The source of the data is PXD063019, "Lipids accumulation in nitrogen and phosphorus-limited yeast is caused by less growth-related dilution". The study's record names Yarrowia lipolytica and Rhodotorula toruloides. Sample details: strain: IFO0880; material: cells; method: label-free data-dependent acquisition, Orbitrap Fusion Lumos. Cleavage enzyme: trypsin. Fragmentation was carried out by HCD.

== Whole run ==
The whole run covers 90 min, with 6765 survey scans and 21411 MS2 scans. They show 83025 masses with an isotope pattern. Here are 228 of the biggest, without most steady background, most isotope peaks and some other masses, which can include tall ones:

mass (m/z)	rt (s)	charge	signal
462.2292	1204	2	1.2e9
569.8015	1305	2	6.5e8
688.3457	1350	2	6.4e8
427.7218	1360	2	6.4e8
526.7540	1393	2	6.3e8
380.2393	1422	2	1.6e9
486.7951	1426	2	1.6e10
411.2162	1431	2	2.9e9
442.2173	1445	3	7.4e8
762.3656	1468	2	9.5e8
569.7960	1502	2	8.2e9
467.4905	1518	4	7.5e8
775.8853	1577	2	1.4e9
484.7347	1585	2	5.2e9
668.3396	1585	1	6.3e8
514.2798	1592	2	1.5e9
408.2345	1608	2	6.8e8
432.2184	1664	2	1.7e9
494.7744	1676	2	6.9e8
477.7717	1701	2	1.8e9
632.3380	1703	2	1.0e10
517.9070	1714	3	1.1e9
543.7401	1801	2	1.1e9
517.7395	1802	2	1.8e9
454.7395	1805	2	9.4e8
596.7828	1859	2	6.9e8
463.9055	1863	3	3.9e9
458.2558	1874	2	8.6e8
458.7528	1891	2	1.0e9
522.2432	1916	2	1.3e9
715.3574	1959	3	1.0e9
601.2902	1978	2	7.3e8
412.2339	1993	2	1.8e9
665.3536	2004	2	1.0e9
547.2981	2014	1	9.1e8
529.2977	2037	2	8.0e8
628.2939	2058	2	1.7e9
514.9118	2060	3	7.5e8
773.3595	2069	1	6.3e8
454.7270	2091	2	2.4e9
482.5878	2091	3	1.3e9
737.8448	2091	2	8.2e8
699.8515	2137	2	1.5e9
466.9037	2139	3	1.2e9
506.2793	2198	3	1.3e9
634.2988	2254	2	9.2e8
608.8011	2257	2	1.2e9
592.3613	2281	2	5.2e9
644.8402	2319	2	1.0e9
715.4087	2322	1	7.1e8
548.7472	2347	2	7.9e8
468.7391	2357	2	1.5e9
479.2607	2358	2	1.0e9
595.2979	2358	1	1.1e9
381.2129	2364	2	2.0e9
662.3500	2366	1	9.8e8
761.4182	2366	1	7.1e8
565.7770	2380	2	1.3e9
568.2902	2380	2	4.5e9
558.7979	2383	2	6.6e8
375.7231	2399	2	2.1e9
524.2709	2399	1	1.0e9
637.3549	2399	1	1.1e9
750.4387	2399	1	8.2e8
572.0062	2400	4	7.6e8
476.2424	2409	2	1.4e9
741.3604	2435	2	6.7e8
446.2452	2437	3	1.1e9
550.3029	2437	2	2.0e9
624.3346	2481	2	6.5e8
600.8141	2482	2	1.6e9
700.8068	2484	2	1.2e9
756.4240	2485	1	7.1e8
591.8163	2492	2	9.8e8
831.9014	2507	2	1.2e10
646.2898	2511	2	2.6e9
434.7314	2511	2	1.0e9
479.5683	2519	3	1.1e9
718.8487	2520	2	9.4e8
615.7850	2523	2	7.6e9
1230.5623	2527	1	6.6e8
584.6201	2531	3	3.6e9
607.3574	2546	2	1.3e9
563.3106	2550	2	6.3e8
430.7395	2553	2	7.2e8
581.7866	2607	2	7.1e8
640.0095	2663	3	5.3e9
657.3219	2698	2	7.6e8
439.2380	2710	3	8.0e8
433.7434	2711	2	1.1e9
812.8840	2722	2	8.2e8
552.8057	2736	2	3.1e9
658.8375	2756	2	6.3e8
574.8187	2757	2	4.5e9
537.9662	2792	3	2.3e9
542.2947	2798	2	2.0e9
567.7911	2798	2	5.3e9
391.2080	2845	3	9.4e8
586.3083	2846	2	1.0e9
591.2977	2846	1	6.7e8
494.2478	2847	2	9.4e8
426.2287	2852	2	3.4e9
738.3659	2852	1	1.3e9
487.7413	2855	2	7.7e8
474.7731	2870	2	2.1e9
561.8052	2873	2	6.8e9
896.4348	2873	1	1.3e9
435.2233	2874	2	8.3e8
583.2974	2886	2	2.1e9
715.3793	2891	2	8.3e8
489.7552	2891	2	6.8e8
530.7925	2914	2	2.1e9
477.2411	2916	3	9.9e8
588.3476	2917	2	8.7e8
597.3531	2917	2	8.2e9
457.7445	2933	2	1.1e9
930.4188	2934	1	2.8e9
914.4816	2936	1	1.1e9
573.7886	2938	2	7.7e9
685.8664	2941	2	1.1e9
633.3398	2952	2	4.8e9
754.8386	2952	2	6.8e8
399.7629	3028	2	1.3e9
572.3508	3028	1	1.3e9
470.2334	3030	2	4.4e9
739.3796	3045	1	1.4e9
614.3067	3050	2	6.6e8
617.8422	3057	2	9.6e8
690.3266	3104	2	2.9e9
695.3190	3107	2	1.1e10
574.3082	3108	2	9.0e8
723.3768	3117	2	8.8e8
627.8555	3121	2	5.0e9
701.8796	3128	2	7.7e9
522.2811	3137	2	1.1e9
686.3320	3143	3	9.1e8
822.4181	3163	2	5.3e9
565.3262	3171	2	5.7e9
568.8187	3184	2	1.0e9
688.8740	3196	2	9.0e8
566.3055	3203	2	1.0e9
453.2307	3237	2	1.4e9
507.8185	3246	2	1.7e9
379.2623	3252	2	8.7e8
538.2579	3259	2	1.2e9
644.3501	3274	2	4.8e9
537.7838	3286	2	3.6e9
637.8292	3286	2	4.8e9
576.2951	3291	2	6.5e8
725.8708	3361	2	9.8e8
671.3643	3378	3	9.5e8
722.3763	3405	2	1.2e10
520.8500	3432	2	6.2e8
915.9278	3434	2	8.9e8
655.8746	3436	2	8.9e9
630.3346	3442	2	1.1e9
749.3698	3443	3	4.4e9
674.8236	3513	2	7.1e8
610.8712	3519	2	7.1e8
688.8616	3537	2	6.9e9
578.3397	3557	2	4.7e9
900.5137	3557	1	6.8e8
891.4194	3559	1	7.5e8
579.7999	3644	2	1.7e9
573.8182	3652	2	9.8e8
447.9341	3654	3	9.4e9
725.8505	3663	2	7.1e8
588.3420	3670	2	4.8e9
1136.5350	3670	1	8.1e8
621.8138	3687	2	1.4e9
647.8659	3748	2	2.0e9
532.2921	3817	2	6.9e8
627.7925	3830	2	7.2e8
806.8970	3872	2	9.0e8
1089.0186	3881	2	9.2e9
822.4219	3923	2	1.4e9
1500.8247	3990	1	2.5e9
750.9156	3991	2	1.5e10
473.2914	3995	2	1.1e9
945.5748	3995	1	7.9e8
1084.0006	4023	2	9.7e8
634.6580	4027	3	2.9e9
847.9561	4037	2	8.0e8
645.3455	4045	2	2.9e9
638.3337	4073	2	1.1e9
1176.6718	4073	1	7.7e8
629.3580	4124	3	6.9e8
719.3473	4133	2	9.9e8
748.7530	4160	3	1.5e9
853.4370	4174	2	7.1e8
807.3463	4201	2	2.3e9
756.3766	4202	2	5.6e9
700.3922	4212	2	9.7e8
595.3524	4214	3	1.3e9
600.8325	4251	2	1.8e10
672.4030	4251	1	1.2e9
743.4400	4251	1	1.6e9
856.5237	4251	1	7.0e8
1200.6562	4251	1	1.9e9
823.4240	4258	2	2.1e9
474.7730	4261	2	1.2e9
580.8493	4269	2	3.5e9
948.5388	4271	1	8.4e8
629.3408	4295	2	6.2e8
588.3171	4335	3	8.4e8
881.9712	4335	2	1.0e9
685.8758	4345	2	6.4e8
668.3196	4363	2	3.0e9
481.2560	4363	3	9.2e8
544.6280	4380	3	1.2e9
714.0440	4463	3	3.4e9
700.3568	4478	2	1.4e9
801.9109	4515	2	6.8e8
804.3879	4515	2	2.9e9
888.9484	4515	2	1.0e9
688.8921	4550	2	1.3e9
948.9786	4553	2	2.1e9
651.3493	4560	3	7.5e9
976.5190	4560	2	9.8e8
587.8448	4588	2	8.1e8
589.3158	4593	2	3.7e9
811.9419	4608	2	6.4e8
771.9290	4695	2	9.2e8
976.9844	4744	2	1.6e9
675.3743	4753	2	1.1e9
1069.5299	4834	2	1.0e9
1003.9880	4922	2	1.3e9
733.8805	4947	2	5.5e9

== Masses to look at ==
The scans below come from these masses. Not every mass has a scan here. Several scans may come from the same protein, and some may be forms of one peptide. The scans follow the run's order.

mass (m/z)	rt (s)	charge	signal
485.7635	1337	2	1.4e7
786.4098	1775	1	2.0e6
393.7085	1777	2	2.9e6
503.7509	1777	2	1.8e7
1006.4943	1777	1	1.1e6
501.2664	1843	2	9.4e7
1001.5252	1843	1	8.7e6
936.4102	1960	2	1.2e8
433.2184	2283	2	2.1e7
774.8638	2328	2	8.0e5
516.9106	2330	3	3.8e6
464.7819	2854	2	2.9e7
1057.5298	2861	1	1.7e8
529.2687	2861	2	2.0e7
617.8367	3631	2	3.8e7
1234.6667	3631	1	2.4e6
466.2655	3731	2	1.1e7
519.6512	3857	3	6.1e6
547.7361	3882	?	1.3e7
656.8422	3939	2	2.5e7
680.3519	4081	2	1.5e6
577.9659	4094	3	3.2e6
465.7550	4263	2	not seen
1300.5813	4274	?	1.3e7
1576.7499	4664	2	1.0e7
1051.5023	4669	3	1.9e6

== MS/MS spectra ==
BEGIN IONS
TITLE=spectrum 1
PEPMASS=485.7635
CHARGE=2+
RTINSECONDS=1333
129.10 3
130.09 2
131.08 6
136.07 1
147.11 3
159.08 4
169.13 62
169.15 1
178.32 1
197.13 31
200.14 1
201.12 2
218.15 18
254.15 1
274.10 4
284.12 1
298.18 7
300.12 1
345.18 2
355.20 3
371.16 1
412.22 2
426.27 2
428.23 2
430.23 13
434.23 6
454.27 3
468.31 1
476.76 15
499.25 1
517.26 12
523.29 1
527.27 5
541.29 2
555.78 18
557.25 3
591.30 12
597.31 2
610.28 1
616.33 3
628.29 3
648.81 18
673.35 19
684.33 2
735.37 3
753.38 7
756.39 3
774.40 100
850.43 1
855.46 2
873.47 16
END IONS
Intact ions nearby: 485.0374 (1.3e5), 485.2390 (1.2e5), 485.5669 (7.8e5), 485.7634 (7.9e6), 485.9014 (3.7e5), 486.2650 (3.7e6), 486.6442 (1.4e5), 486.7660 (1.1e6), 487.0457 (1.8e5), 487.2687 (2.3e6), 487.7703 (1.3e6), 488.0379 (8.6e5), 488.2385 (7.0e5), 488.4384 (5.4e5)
What it could be:
- PVTGVSPDAK: 0.99
Identified fragments: 129.10 y1-H2O, 130.09 y1-NH3, 131.08 internal TG-CO, 147.11 y1, 159.08 internal TG, 169.13 a2, 197.13 b2, 200.14 y2-H2O, 201.12 y2-NH3, 218.15 y2, 284.12 internal PDA, 298.18 b3, 300.12 internal SPD, 345.18 internal TGVS, 355.20 b4, 371.16 internal SPDA, 412.22 y4-H2O, 426.27 a5, 428.23 y9-H2O²⁺, 430.23 y4, 454.27 b5, 476.76 parent-H2O²⁺, 499.25 y5-H2O, 517.26 y5, 523.29 b6-H2O, 541.29 b6, 616.33 y6, 673.35 y7, 735.37 b8-H2O, 753.38 b8, 756.39 y8-H2O, 774.40 y8, 855.46 y9-H2O, 873.47 y9

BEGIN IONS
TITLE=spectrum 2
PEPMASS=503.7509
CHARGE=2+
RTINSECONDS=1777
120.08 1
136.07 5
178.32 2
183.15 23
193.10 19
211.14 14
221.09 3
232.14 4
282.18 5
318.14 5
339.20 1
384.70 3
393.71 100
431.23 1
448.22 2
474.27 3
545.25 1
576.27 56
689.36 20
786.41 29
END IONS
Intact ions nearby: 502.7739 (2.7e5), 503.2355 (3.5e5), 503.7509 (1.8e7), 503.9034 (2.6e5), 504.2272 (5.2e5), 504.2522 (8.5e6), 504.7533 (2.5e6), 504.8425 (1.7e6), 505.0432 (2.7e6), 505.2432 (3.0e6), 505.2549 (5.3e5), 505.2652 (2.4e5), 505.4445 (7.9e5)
What it could be:
- GYPLAGSEGR: 0.99
Identified fragments: 136.07 immonium Y, 183.15 internal PL-CO, 193.10 a2, 211.14 internal PL, 221.09 b2, 232.14 y2, 282.18 internal PLA, 318.14 b3, 339.20 internal PLAG, 384.70 y8-H2O²⁺, 393.71 y8²⁺, 431.23 b4, 448.22 y4, 576.27 y6, 689.36 y7, 786.41 y8

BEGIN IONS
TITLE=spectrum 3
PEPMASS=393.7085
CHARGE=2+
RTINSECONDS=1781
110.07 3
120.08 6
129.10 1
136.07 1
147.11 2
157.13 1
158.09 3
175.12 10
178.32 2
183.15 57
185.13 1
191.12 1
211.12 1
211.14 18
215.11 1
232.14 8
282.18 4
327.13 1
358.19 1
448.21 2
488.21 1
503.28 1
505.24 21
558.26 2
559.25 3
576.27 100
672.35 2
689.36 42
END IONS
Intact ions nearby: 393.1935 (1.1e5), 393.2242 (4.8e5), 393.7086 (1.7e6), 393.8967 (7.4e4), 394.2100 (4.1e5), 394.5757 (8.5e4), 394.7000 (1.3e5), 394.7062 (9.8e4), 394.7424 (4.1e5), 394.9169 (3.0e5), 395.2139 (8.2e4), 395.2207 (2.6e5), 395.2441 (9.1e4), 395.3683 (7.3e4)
Relative to scan 2, the neutral mass is about 220.08 Da lighter. The two peak together, so the shorter may have broken off the longer in the ion source. Shared peaks include scan 2's y2, y4, y6 and y7. Moved by the same mass: scan 2's b4 to 211.14 (b2 here).
What it could be:
- PLAGSEGR: 0.99
Identified fragments: 157.13 internal LA-CO, 158.09 y1-NH3, 175.12 y1, 183.15 a2, 185.13 internal LA, 211.14 b2, 215.11 y2-NH3, 232.14 y2, 282.18 b3, 448.21 y4, 488.21 y5-NH3, 505.24 y5, 558.26 y6-H2O, 559.25 y6-NH3, 576.27 y6, 689.36 y7

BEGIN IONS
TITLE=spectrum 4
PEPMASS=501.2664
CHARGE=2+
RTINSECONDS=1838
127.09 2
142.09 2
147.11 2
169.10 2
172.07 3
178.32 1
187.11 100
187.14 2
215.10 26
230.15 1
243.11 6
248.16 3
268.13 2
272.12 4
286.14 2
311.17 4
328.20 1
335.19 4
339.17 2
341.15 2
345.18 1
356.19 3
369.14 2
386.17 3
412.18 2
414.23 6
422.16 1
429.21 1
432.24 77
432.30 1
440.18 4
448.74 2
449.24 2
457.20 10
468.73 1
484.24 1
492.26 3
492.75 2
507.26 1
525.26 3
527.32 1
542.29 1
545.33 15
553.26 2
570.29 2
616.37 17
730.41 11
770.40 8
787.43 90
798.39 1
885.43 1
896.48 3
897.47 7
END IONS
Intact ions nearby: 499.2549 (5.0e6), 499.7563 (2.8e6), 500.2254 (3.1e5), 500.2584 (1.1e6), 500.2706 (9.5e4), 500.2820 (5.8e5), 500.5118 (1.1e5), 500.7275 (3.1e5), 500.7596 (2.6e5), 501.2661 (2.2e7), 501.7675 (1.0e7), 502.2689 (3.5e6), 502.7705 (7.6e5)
What it could be:
- DVGNAIPSTK: 0.99
Identified fragments: 147.11 y1, 172.07 internal GN, 187.11 a2, 215.10 b2, 230.15 y2-H2O, 243.11 internal GNA, 248.16 y2, 268.13 internal PST-H2O, 272.12 b3, 286.14 internal PST, 335.19 y3, 356.19 internal GNAI, 369.14 b4-NH3, 386.17 b4, 414.23 y4-H2O, 429.21 a5, 432.24 y4, 440.18 b5-NH3, 457.20 b5, 492.26 parent-H2O²⁺, 492.75 parent-NH3²⁺, 527.32 y5-H2O, 542.29 a6, 545.33 y5, 553.26 b6-NH3, 570.29 b6, 616.37 y6, 730.41 y7, 770.40 y8-NH3, 787.43 y8

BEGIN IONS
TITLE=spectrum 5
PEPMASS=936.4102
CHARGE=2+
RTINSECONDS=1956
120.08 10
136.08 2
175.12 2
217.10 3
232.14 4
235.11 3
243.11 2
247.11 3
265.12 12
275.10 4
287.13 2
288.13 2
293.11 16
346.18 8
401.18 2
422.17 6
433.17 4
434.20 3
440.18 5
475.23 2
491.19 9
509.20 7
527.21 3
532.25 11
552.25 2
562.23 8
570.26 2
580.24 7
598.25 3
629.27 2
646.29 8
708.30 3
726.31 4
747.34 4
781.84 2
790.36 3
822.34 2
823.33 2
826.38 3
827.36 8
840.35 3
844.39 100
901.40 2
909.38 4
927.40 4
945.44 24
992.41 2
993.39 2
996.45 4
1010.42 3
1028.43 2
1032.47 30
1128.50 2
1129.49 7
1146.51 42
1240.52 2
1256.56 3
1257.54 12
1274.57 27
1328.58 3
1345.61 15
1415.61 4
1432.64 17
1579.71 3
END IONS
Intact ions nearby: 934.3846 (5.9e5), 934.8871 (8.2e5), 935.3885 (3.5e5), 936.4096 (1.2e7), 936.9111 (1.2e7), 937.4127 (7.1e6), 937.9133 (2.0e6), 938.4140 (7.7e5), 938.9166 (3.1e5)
What it could be:
- EYFSAQNSTPTNGENGR: 0.99
Identified fragments: 120.08 immonium F, 136.08 immonium Y, 175.12 y1, 217.10 internal FS-H2O, 232.14 y2, 235.11 internal FS, 243.11 internal QN, 265.12 a2, 275.10 b2-H2O, 287.13 internal SAQ, 293.11 b2, 346.18 y3, 401.18 internal SAQN, 422.17 b3-H2O, 434.20 internal FSAQ, 440.18 b3, 475.23 y4, 509.20 b4-H2O, 527.21 b4, 532.25 y5, 570.26 a5, 580.24 b5-H2O, 598.25 b5, 646.29 y6, 708.30 b6-H2O, 726.31 b6, 747.34 y7, 781.84 y15-NH3²⁺, 790.36 y15²⁺, 822.34 b7-H2O, 823.33 b7-NH3, 826.38 y8-H2O, 827.36 y8-NH3, 840.35 b7, 844.39 y8, 909.38 b8-H2O, 945.44 y9, 1010.42 b9-H2O, 1028.43 b9, 1032.47 y10, 1128.50 y11-H2O, 1129.49 y11-NH3, 1146.51 y11, 1256.56 y12-H2O, 1257.54 y12-NH3, 1274.57 y12, 1328.58 y13-NH3, 1345.61 y13, 1415.61 y14-NH3, 1432.64 y14, 1579.71 y15

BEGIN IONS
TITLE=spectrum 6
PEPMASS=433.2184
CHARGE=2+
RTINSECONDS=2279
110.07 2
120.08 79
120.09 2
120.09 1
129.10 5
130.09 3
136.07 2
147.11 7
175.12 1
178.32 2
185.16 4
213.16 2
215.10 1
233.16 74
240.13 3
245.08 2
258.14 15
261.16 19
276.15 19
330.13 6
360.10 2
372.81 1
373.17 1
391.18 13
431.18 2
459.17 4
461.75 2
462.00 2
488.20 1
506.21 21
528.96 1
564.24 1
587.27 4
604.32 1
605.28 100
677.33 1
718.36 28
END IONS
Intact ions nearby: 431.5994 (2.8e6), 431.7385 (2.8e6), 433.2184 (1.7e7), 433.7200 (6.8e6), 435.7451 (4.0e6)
What it could be:
- FLVDDEK: 0.98
Identified fragments: 120.08 immonium F, 129.10 y1-H2O, 130.09 y1-NH3, 147.11 y1, 185.16 internal LV-CO, 213.16 internal LV, 215.10 internal VD, 233.16 a2, 245.08 internal DE, 258.14 y2-H2O, 261.16 b2, 276.15 y2, 330.13 internal VDD, 360.10 internal DDE, 373.17 y3-H2O, 391.18 y3, 459.17 internal VDDE, 488.20 y4-H2O, 506.21 y4, 587.27 y5-H2O, 605.28 y5, 718.36 y6

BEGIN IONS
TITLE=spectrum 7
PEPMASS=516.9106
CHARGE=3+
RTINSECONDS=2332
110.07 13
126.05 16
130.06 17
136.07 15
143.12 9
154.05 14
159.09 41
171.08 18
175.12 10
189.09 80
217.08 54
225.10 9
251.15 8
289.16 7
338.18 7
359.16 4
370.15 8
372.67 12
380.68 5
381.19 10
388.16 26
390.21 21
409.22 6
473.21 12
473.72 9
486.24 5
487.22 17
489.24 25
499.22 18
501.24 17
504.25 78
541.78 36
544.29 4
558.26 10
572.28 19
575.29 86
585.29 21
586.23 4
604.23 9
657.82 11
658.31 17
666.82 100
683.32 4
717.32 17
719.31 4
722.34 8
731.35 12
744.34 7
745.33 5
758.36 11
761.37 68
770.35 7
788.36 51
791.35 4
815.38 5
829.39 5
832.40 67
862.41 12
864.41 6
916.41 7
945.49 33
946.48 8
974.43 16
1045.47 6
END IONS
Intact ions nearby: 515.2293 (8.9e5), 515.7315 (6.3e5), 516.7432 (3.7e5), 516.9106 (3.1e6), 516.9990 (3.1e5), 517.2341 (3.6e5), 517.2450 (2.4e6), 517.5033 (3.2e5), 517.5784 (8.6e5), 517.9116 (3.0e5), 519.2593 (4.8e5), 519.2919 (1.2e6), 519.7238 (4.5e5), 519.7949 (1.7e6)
What it could be:
- SEYSHLAWANTNR: 0.99
Identified fragments: 110.07 immonium H, 136.07 immonium Y, 159.09 immonium W, 175.12 y1, 189.09 a2, 217.08 b2, 225.10 internal SH, 251.15 internal HL, 289.16 y2, 338.18 internal SHL, 359.16 b6²⁺, 370.15 internal YSH-H2O, 372.67 y6-NH3²⁺, 381.19 y6²⁺, 388.16 internal YSH, 390.21 y3, 409.22 internal SHLA, 486.24 y4-H2O, 487.22 y4-NH3, 501.24 internal YSHL, 504.25 y4, 541.78 y9²⁺, 558.26 y5-NH3, 575.29 y5, 585.29 y10²⁺, 586.23 b5-H2O, 604.23 b5, 657.82 y11-H2O²⁺, 658.31 y11-NH3²⁺, 666.82 y11²⁺, 717.32 b6, 722.34 y12-H2O²⁺, 731.35 y12²⁺, 744.34 y6-NH3, 761.37 y6, 770.35 b7-H2O, 788.36 b7, 815.38 y7-NH3, 832.40 y7, 945.49 y8, 974.43 b8, 1045.47 b9

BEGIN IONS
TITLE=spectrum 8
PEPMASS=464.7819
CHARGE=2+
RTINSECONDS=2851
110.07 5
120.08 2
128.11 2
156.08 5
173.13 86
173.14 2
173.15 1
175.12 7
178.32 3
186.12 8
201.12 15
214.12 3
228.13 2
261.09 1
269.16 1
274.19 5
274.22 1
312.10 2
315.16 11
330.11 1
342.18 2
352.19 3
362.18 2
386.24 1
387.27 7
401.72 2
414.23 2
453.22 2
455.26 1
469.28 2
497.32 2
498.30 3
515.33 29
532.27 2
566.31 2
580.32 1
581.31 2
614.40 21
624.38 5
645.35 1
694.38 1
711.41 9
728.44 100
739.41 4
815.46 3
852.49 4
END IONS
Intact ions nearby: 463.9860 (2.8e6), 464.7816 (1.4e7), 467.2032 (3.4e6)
What it could be:
- SINVQLVR: 0.99
Identified fragments: 173.13 a2, 175.12 y1, 186.12 internal NV-CO, 201.12 b2, 214.12 internal NV, 228.13 internal IN, 274.19 y2, 315.16 b3, 342.18 internal NVQ, 386.24 a4, 387.27 y3, 414.23 b4, 455.26 internal INVQ, 497.32 y4-H2O, 498.30 y4-NH3, 515.33 y4, 614.40 y5, 711.41 y6-NH3, 728.44 y6

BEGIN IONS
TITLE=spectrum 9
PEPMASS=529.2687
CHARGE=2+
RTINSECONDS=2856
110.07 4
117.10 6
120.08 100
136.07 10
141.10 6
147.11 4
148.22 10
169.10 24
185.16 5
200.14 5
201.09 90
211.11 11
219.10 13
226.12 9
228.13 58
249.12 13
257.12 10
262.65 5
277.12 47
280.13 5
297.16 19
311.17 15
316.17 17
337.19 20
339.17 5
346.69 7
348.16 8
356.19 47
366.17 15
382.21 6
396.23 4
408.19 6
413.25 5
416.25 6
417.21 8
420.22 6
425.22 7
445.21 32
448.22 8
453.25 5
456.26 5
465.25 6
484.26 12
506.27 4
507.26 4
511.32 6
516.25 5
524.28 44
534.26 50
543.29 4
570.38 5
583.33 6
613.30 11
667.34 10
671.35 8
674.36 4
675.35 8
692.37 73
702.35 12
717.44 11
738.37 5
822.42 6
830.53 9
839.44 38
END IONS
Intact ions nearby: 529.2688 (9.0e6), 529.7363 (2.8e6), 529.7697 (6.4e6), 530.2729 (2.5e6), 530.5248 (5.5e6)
What it could be:
- VQQPAPAFEA: 0.99
Identified fragments: 120.08 immonium F, 141.10 internal PA-CO, 169.10 internal PA, 200.14 a2, 201.09 y2-H2O, 211.11 b2-NH3, 219.10 y2, 226.12 internal QP, 228.13 b2, 249.12 internal FE-CO, 257.12 internal QQ, 277.12 internal FE, 297.16 internal QPA, 316.17 internal PAF, 337.19 internal PAPA, 339.17 b3-NH3, 348.16 y3-H2O, 356.19 b3, 366.17 y3, 425.22 internal QQPA, 445.21 internal PAFE, 453.25 b4, 484.26 internal PAPAF, 506.27 b5-H2O, 516.25 y5-H2O, 524.28 b5, 534.26 y5, 613.30 internal PAPAFE, 674.36 b7-H2O, 675.35 b7-NH3, 692.37 b7, 702.35 y7, 822.42 b8-NH3, 839.44 b8

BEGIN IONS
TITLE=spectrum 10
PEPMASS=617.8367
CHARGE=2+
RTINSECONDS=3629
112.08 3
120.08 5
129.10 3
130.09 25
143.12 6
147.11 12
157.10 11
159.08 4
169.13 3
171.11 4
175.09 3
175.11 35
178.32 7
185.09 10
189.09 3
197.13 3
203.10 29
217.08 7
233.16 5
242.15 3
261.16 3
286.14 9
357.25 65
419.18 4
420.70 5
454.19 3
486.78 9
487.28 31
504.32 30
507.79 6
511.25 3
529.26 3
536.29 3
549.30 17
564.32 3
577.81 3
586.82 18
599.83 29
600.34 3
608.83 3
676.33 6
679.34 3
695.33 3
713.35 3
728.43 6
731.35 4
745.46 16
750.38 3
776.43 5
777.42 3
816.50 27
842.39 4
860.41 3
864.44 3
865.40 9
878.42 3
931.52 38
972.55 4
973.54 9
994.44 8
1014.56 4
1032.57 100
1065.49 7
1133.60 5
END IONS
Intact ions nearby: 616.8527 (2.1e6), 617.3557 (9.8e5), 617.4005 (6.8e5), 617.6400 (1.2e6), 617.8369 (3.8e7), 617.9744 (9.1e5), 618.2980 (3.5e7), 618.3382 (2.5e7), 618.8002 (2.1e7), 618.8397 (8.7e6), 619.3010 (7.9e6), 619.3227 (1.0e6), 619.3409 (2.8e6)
What it could be:
- TTTDAQLFPIK: 0.99
Identified fragments: 120.08 immonium F, 129.10 y1-H2O, 130.09 y1-NH3, 147.11 y1, 175.11 a2, 185.09 b2-H2O, 189.09 internal TD-CO, 203.10 b2, 217.08 internal TD, 233.16 internal LF-CO, 242.15 internal QL, 261.16 internal LF, 286.14 b3-H2O, 357.25 y3, 419.18 b4, 504.32 y4, 507.79 y9-H2O²⁺, 608.83 parent-H2O²⁺, 728.43 y6-NH3, 731.35 b7, 745.46 y6, 816.50 y7, 860.41 b8-H2O, 878.42 b8, 931.52 y8, 1014.56 y9-H2O, 1032.57 y9

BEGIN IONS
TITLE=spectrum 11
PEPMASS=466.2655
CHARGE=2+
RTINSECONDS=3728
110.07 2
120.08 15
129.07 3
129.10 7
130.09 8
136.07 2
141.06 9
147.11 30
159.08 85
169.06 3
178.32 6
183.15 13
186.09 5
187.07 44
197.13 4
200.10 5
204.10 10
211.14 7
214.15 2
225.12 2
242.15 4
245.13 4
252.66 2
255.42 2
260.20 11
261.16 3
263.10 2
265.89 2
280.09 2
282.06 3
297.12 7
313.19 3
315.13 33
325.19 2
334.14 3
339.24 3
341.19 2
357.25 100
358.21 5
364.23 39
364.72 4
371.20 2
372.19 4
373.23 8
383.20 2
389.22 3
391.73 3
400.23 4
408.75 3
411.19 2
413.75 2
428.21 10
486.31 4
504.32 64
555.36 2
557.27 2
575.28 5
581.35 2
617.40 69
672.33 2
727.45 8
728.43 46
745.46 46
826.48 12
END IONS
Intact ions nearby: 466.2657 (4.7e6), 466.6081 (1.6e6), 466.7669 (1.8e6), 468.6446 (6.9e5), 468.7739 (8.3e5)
Compared with scan 10, this peptide measures about 303.14 Da lighter. The peaks in common include scan 10's y1, y3, y4 and y6. Moved by the same mass: that scan's b7 to 428.21 (b4 here), b8 to 575.28 (b5 here).
What it could be:
- DAQLFPIK: 0.99
Identified fragments: 120.08 immonium F, 129.10 y1-H2O, 130.09 y1-NH3, 147.11 y1, 159.08 a2, 169.06 b2-H2O, 183.15 internal PI-CO, 187.07 b2, 200.10 internal AQ, 211.14 internal PI, 214.15 internal QL-CO, 242.15 internal QL, 245.13 internal FP, 252.66 y4²⁺, 260.20 y2, 261.16 internal LF, 297.12 b3-H2O, 313.19 internal AQL, 315.13 b3, 339.24 y3-H2O, 357.25 y3, 358.21 internal LFP, 364.72 y6-NH3²⁺, 373.23 y6²⁺, 389.22 internal QLF, 400.23 y7-NH3²⁺, 408.75 y7²⁺, 411.19 b4-NH3, 428.21 b4, 486.31 y4-H2O, 504.32 y4, 557.27 b5-H2O, 575.28 b5, 617.40 y5, 672.33 b6, 728.43 y6-NH3, 745.46 y6

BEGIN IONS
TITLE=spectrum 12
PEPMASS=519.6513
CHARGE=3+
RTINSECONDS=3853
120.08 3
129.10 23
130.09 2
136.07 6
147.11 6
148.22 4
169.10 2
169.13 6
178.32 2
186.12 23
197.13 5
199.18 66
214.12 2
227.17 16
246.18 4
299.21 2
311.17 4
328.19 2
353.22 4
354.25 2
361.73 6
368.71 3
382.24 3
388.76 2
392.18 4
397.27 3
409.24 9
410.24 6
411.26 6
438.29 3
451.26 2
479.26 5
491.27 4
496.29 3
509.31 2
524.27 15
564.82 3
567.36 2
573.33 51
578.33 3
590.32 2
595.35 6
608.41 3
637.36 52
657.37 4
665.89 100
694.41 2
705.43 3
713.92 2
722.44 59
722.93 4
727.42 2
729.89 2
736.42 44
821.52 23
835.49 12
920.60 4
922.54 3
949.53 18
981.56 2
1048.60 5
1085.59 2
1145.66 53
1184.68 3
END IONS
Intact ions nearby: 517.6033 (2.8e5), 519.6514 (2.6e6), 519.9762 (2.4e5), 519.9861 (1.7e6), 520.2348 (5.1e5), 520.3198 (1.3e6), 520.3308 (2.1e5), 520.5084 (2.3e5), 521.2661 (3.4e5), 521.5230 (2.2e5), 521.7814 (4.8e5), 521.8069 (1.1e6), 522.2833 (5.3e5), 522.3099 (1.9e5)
What it could be:
- LIGKPVNVVIDYVK: 0.99
Identified fragments: 129.10 y1-H2O, 130.09 y1-NH3, 136.07 immonium Y, 147.11 y1, 169.13 internal PV-CO, 186.12 internal GK, 197.13 internal PV, 199.18 a2, 214.12 internal VN, 227.17 b2, 246.18 y2, 299.21 internal IGK, 311.17 internal PVN, 328.19 internal VID, 353.22 b7-NH3²⁺, 361.73 b7²⁺, 368.71 y6²⁺, 382.24 internal GKPV, 392.18 internal IDY, 409.24 y3, 410.24 internal PVNV, 411.26 b8²⁺, 509.31 internal PVNVV, 524.27 y4, 564.82 y10-NH3²⁺, 573.33 y10²⁺, 608.41 b6, 637.36 y5, 657.37 y12-NH3²⁺, 665.89 y12²⁺, 705.43 b7-NH3, 713.92 y13-NH3²⁺, 736.42 y6, 821.52 b8, 835.49 y7, 920.60 b9, 949.53 y8, 1048.60 y9, 1145.66 y10

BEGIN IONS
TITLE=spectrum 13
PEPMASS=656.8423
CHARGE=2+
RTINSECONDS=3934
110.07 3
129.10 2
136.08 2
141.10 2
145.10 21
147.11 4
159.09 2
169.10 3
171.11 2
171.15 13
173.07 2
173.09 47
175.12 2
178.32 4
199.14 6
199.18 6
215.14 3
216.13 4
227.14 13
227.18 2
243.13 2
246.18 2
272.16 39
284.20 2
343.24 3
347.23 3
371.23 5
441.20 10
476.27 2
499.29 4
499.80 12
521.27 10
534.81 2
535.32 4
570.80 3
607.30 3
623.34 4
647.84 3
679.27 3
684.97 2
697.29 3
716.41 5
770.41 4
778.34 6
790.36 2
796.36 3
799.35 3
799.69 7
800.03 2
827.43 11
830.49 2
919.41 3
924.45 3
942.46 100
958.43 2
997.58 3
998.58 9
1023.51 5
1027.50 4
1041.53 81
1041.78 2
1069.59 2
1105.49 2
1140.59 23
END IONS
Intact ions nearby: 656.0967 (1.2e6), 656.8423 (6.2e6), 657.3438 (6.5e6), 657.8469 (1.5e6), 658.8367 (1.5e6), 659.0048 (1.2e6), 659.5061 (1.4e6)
What it could be:
- TAVVDGFFETVK: 0.99
Identified fragments: 129.10 y1-H2O, 145.10 a2, 147.11 y1, 171.11 internal AV, 171.15 internal VV-CO, 173.09 b2, 199.14 internal VV, 246.18 y2, 272.16 b3, 343.24 a4, 347.23 y3, 371.23 b4, 476.27 y4, 521.27 y9²⁺, 570.80 y10²⁺, 623.34 y5, 647.84 parent-H2O²⁺, 770.41 y6, 827.43 y7, 924.45 y8-H2O, 942.46 y8, 1023.51 y9-H2O, 1041.53 y9, 1140.59 y10

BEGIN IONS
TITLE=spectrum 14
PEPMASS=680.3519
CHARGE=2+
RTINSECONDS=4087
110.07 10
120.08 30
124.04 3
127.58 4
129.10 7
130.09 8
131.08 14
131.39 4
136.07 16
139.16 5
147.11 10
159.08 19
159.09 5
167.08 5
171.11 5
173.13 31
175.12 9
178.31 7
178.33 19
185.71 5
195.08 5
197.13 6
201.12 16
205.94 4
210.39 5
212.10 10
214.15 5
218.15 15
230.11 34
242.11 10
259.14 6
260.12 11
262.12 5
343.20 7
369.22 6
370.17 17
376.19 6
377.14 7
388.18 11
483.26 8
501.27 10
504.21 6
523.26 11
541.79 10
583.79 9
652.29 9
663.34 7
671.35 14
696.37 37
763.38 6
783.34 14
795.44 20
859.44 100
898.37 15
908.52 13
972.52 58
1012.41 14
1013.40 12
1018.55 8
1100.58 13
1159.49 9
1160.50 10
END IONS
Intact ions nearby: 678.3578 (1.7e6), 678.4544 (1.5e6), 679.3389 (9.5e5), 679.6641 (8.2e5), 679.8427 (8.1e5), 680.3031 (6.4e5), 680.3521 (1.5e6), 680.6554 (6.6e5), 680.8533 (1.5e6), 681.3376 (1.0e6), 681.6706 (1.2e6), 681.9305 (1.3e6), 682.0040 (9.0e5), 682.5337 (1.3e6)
What it could be:
- SATQLYAM(ox)FLAK: 0.99
Identified fragments: 120.08 immonium F, 129.10 y1-H2O, 130.09 y1-NH3, 131.08 a2, 136.07 immonium Y, 147.11 y1, 159.08 b2, 201.12 y2-NH3, 212.10 internal TQ-H2O, 218.15 y2, 230.11 internal TQ, 242.11 b3-H2O, 260.12 b3, 370.17 b4-H2O, 388.18 b4, 483.26 b5-H2O, 501.27 b5, 671.35 parent-H2O²⁺, 696.37 y6, 795.44 y7-CH4SO, 859.44 y7, 908.52 y8-CH4SO, 972.52 y8, 1100.58 y9

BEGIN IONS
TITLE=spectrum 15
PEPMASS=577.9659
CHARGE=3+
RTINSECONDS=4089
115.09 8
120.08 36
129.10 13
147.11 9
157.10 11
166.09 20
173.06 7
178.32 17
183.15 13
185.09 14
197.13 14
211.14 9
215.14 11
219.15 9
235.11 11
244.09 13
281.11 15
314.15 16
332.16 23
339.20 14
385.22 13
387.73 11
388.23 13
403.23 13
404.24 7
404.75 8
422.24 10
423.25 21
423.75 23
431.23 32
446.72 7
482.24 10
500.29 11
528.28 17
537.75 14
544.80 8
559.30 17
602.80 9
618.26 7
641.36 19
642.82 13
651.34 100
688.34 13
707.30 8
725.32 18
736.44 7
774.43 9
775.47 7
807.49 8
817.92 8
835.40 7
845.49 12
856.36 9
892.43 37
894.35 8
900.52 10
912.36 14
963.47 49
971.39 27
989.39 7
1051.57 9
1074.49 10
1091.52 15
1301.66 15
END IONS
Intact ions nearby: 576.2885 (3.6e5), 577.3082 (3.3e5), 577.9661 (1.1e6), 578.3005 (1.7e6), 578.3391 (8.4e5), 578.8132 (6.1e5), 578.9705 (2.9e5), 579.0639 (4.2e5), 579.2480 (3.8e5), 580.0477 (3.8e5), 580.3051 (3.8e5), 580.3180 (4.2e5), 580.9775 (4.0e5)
What it could be: unknown

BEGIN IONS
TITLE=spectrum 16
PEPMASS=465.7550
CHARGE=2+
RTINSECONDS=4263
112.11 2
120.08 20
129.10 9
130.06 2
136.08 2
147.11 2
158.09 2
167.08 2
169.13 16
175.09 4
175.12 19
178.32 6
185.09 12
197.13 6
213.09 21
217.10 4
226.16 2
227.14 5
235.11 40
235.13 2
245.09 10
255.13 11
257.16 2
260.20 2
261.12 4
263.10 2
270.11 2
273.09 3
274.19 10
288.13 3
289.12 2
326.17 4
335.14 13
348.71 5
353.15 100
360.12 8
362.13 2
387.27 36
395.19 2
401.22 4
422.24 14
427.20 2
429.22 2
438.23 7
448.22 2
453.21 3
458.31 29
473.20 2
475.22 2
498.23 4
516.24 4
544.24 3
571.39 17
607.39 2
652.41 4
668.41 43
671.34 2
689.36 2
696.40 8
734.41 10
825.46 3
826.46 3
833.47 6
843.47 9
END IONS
What it could be:
- DFD(-h2o)LALVR: 0.90
Identified fragments: 120.08 immonium F, 158.09 y1-NH3, 175.12 y1, 235.11 a2, 245.09 b2-H2O, 257.16 y2-NH3, 263.10 b2, 274.19 y2, 360.12 b3, 387.27 y3, 458.31 y4, 473.20 b4, 516.24 a5, 544.24 b5, 571.39 y5, 668.41 y6

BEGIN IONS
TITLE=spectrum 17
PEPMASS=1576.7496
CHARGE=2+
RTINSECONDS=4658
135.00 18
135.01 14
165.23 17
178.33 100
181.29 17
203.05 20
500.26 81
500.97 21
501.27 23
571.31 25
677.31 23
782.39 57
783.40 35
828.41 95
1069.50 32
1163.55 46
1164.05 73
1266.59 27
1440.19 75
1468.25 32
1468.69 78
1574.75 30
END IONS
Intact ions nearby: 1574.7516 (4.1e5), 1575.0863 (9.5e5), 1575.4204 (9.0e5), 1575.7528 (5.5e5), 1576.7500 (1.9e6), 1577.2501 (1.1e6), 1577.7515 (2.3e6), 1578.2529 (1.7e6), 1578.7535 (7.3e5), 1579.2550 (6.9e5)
What it could be:
- FAGPPMGGLPGSPAPGMGPPGGPPMGTPGGAPPMR: 0.60
Identified fragments: 500.26 y4, 571.31 y5, 782.39 y8, 828.41 b9, 1069.50 b12

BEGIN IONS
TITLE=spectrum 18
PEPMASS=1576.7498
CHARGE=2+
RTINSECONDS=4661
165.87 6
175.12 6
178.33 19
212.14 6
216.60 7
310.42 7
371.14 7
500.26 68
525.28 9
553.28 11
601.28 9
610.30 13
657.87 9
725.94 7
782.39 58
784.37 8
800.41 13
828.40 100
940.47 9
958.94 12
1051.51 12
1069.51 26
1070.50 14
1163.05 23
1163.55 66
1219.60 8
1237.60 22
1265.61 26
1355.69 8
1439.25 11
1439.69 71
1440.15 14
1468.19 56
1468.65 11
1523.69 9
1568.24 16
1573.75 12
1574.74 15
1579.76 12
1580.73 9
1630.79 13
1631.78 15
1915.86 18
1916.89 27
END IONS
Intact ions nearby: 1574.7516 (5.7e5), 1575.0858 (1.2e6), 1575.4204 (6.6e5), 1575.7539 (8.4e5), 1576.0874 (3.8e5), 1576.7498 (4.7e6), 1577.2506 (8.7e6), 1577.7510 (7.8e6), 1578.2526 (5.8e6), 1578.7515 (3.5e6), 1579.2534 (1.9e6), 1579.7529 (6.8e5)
What it could be:
- FAGPPMGGLPGSPAPGMGPPGGPPMGTPGGAPPMR: 0.90
Identified fragments: 175.12 y1, 500.26 y4, 553.28 internal PPMGGL, 601.28 b6, 782.39 y8, 800.41 a9, 828.40 b9, 940.47 y10, 1051.51 b12-H2O, 1069.51 b12, 1163.05 y26²⁺, 1219.60 y27²⁺, 1237.60 b14, 1265.61 y13, 1568.24 parent-NH3²⁺, 1573.75 y17, 1574.74 y17 iso1, 1630.79 y18, 1631.78 y18 iso1

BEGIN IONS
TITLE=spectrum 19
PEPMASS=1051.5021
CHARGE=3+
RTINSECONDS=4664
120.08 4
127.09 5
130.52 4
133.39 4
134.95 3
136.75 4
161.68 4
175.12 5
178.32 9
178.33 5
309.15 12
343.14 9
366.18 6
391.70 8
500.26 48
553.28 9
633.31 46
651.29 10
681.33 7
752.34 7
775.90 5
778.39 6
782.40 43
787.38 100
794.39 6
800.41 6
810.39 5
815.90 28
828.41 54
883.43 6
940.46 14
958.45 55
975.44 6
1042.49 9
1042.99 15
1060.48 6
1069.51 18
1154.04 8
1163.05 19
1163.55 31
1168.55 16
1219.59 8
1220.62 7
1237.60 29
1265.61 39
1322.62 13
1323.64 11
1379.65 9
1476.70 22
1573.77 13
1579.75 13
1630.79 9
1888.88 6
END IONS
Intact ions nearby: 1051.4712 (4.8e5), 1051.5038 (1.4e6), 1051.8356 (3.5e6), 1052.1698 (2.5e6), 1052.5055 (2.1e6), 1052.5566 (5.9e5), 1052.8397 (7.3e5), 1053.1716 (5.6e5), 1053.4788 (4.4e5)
The same neutral mass as scan 18, in a different charge state and at about the same time. Recurring here: that scan's y4, y8, y10, y13, y17, y18, y26²⁺ and y27²⁺.
What it could be:
- FAGPPMGGLPGSPAPGMGPPGGPPMGTPGGAPPMR: 0.90
Identified fragments: 120.08 immonium F, 175.12 y1, 309.15 internal GPPG, 343.14 internal PMGG, 391.70 y8²⁺, 500.26 y4, 633.31 y13²⁺, 681.33 y15-H2O²⁺, 778.39 y17-H2O²⁺, 782.40 y8, 787.38 y17²⁺, 800.41 a9, 810.39 b9-H2O, 815.90 y18²⁺, 828.41 b9, 883.43 y9, 940.46 y10, 958.45 y21²⁺, 1042.49 y23²⁺, 1042.99 y23²⁺ iso1, 1069.51 b12, 1154.04 y26-H2O²⁺, 1163.05 y26²⁺, 1163.55 y26²⁺ iso1, 1168.55 y12, 1219.59 y27²⁺, 1237.60 b14, 1265.61 y13, 1322.62 y14, 1379.65 y15, 1476.70 y16, 1573.77 y17, 1579.75 b18, 1630.79 y18

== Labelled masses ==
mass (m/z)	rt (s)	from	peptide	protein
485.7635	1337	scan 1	PVTGVSPDAK	thioredoxin-dependent peroxiredoxin (A0A0K3CAW1)
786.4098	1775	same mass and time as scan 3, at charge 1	PLAGSEGR	BY PROTMAP: gi|472587963|gb|EMS25459.1| alpha 1,2-mannosyltransferase, glycosyltransferase family 15 protein [Rhodosporidium toruloides NP11] gi|647401534|emb|CDR47845.1| RHTO0S15e02674g1_1 [Rhodos... (A0A0K3CGV9)
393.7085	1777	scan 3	PLAGSEGR	BY PROTMAP: gi|472587963|gb|EMS25459.1| alpha 1,2-mannosyltransferase, glycosyltransferase family 15 protein [Rhodosporidium toruloides NP11] gi|647401534|emb|CDR47845.1| RHTO0S15e02674g1_1 [Rhodos... (A0A0K3CGV9)
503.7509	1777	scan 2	GYPLAGSEGR	BY PROTMAP: gi|472587963|gb|EMS25459.1| alpha 1,2-mannosyltransferase, glycosyltransferase family 15 protein [Rhodosporidium toruloides NP11] gi|647401534|emb|CDR47845.1| RHTO0S15e02674g1_1 [Rhodos... (A0A0K3CGV9)
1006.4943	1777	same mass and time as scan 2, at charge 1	GYPLAGSEGR	BY PROTMAP: gi|472587963|gb|EMS25459.1| alpha 1,2-mannosyltransferase, glycosyltransferase family 15 protein [Rhodosporidium toruloides NP11] gi|647401534|emb|CDR47845.1| RHTO0S15e02674g1_1 [Rhodos... (A0A0K3CGV9)
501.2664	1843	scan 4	DVGNAIPSTK	FGENESH: predicted gene_16.44 protein (A0A0K3CR26)
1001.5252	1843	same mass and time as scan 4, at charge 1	DVGNAIPSTK	FGENESH: predicted gene_16.44 protein (A0A0K3CR26)
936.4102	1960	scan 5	EYFSAQNSTPTNGENGR	thioredoxin-dependent peroxiredoxin (A0A0K3CAW1)
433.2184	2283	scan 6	FLVDDEK	BY PROTMAP: gi|472587963|gb|EMS25459.1| alpha 1,2-mannosyltransferase, glycosyltransferase family 15 protein [Rhodosporidium toruloides NP11] gi|647401534|emb|CDR47845.1| RHTO0S15e02674g1_1 [Rhodos... (A0A0K3CGV9)
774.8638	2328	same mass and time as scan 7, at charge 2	SEYSHLAWANTNR	thioredoxin-dependent peroxiredoxin (A0A0K3CAW1)
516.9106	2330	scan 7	SEYSHLAWANTNR	thioredoxin-dependent peroxiredoxin (A0A0K3CAW1)
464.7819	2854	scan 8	SINVQLVR	BY PROTMAP: gi|472586165|gb|EMS23693.1| transcription factor (Snd1/p100) [Rhodosporidium toruloides NP11] gi|647397749|emb|CDR40985.1| RHTO0S05e10352g1_1 [Rhodosporidium toruloides] (A0A0K3CKV6)
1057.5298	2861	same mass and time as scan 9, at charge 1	VQQPAPAFEA	thioredoxin-dependent peroxiredoxin (A0A0K3CAW1)
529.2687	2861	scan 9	VQQPAPAFEA	thioredoxin-dependent peroxiredoxin (A0A0K3CAW1)
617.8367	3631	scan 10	TTTDAQLFPIK	FGENESH: predicted gene_16.44 protein (A0A0K3CR26)
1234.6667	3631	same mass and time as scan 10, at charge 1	TTTDAQLFPIK	FGENESH: predicted gene_16.44 protein (A0A0K3CR26)
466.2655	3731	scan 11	DAQLFPIK	FGENESH: predicted gene_16.44 protein (A0A0K3CR26)
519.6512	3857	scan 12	LIGKPVNVVIDYVK	BY PROTMAP: gi|472586165|gb|EMS23693.1| transcription factor (Snd1/p100) [Rhodosporidium toruloides NP11] gi|647397749|emb|CDR40985.1| RHTO0S05e10352g1_1 [Rhodosporidium toruloides] (A0A0K3CKV6)
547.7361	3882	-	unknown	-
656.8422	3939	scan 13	TAVVDGFFETVK	thioredoxin-dependent peroxiredoxin (A0A0K3CAW1)
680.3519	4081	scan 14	SATQLYAM(ox)FLAK	FGENESH: predicted gene_16.44 protein (A0A0K3CR26)
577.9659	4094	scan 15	unknown	-
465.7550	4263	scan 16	DFD(-h2o)LALVR	FGENESH: predicted gene_16.44 protein (A0A0K3CR26)
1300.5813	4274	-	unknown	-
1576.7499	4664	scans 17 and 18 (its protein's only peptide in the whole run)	FAGPPMGGLPGSPAPGMGPPGGPPMGTPGGAPPMR	U1 small nuclear ribonucleoprotein C (A0A0K3CN00) (rests on one peptide)
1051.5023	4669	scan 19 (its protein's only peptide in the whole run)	FAGPPMGGLPGSPAPGMGPPGGPPMGTPGGAPPMR	U1 small nuclear ribonucleoprotein C (A0A0K3CN00) (rests on one peptide)

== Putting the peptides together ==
- Scans 1, 5, 7, 9 and 13: 5 peptides of thioredoxin-dependent peroxiredoxin (FGENESH: predicted gene_2.715, A0A0K3CAW1). These scans cover residues 5-26, 76-88, 192-208 and 211-220 of its 225 residues.
- Scans 2, 3 and 6: 3 peptides of BY PROTMAP: gi|472587963|gb|EMS25459.1| alpha 1,2-mannosyltransferase, glycosyltransferase family 15 protein [Rhodosporidium toruloides NP11] gi|647401534|emb|CDR47845.1| RHTO0S15e02674g1_1 [Rhodos... (FGENESH: predicted gene_7.424, A0A0K3CGV9). These scans cover residues 83-92 and 357-363 of its 483 residues.
- Scans 4, 10, 11, 14 and 16: 5 peptides of FGENESH: predicted gene_16.44 protein (FGENESH: predicted gene_16.44, A0A0K3CR26). These scans cover residues 113-124, 235-242, 392-402 and 423-432 of its 793 residues.
- Scans 8 and 12: 2 peptides of BY PROTMAP: gi|472586165|gb|EMS23693.1| transcription factor (Snd1/p100) [Rhodosporidium toruloides NP11] gi|647397749|emb|CDR40985.1| RHTO0S05e10352g1_1 [Rhodosporidium toruloides] (FGENESH: predicted gene_12.290, A0A0K3CKV6). These scans cover residues 435-448 and 882-889 of its 935 residues.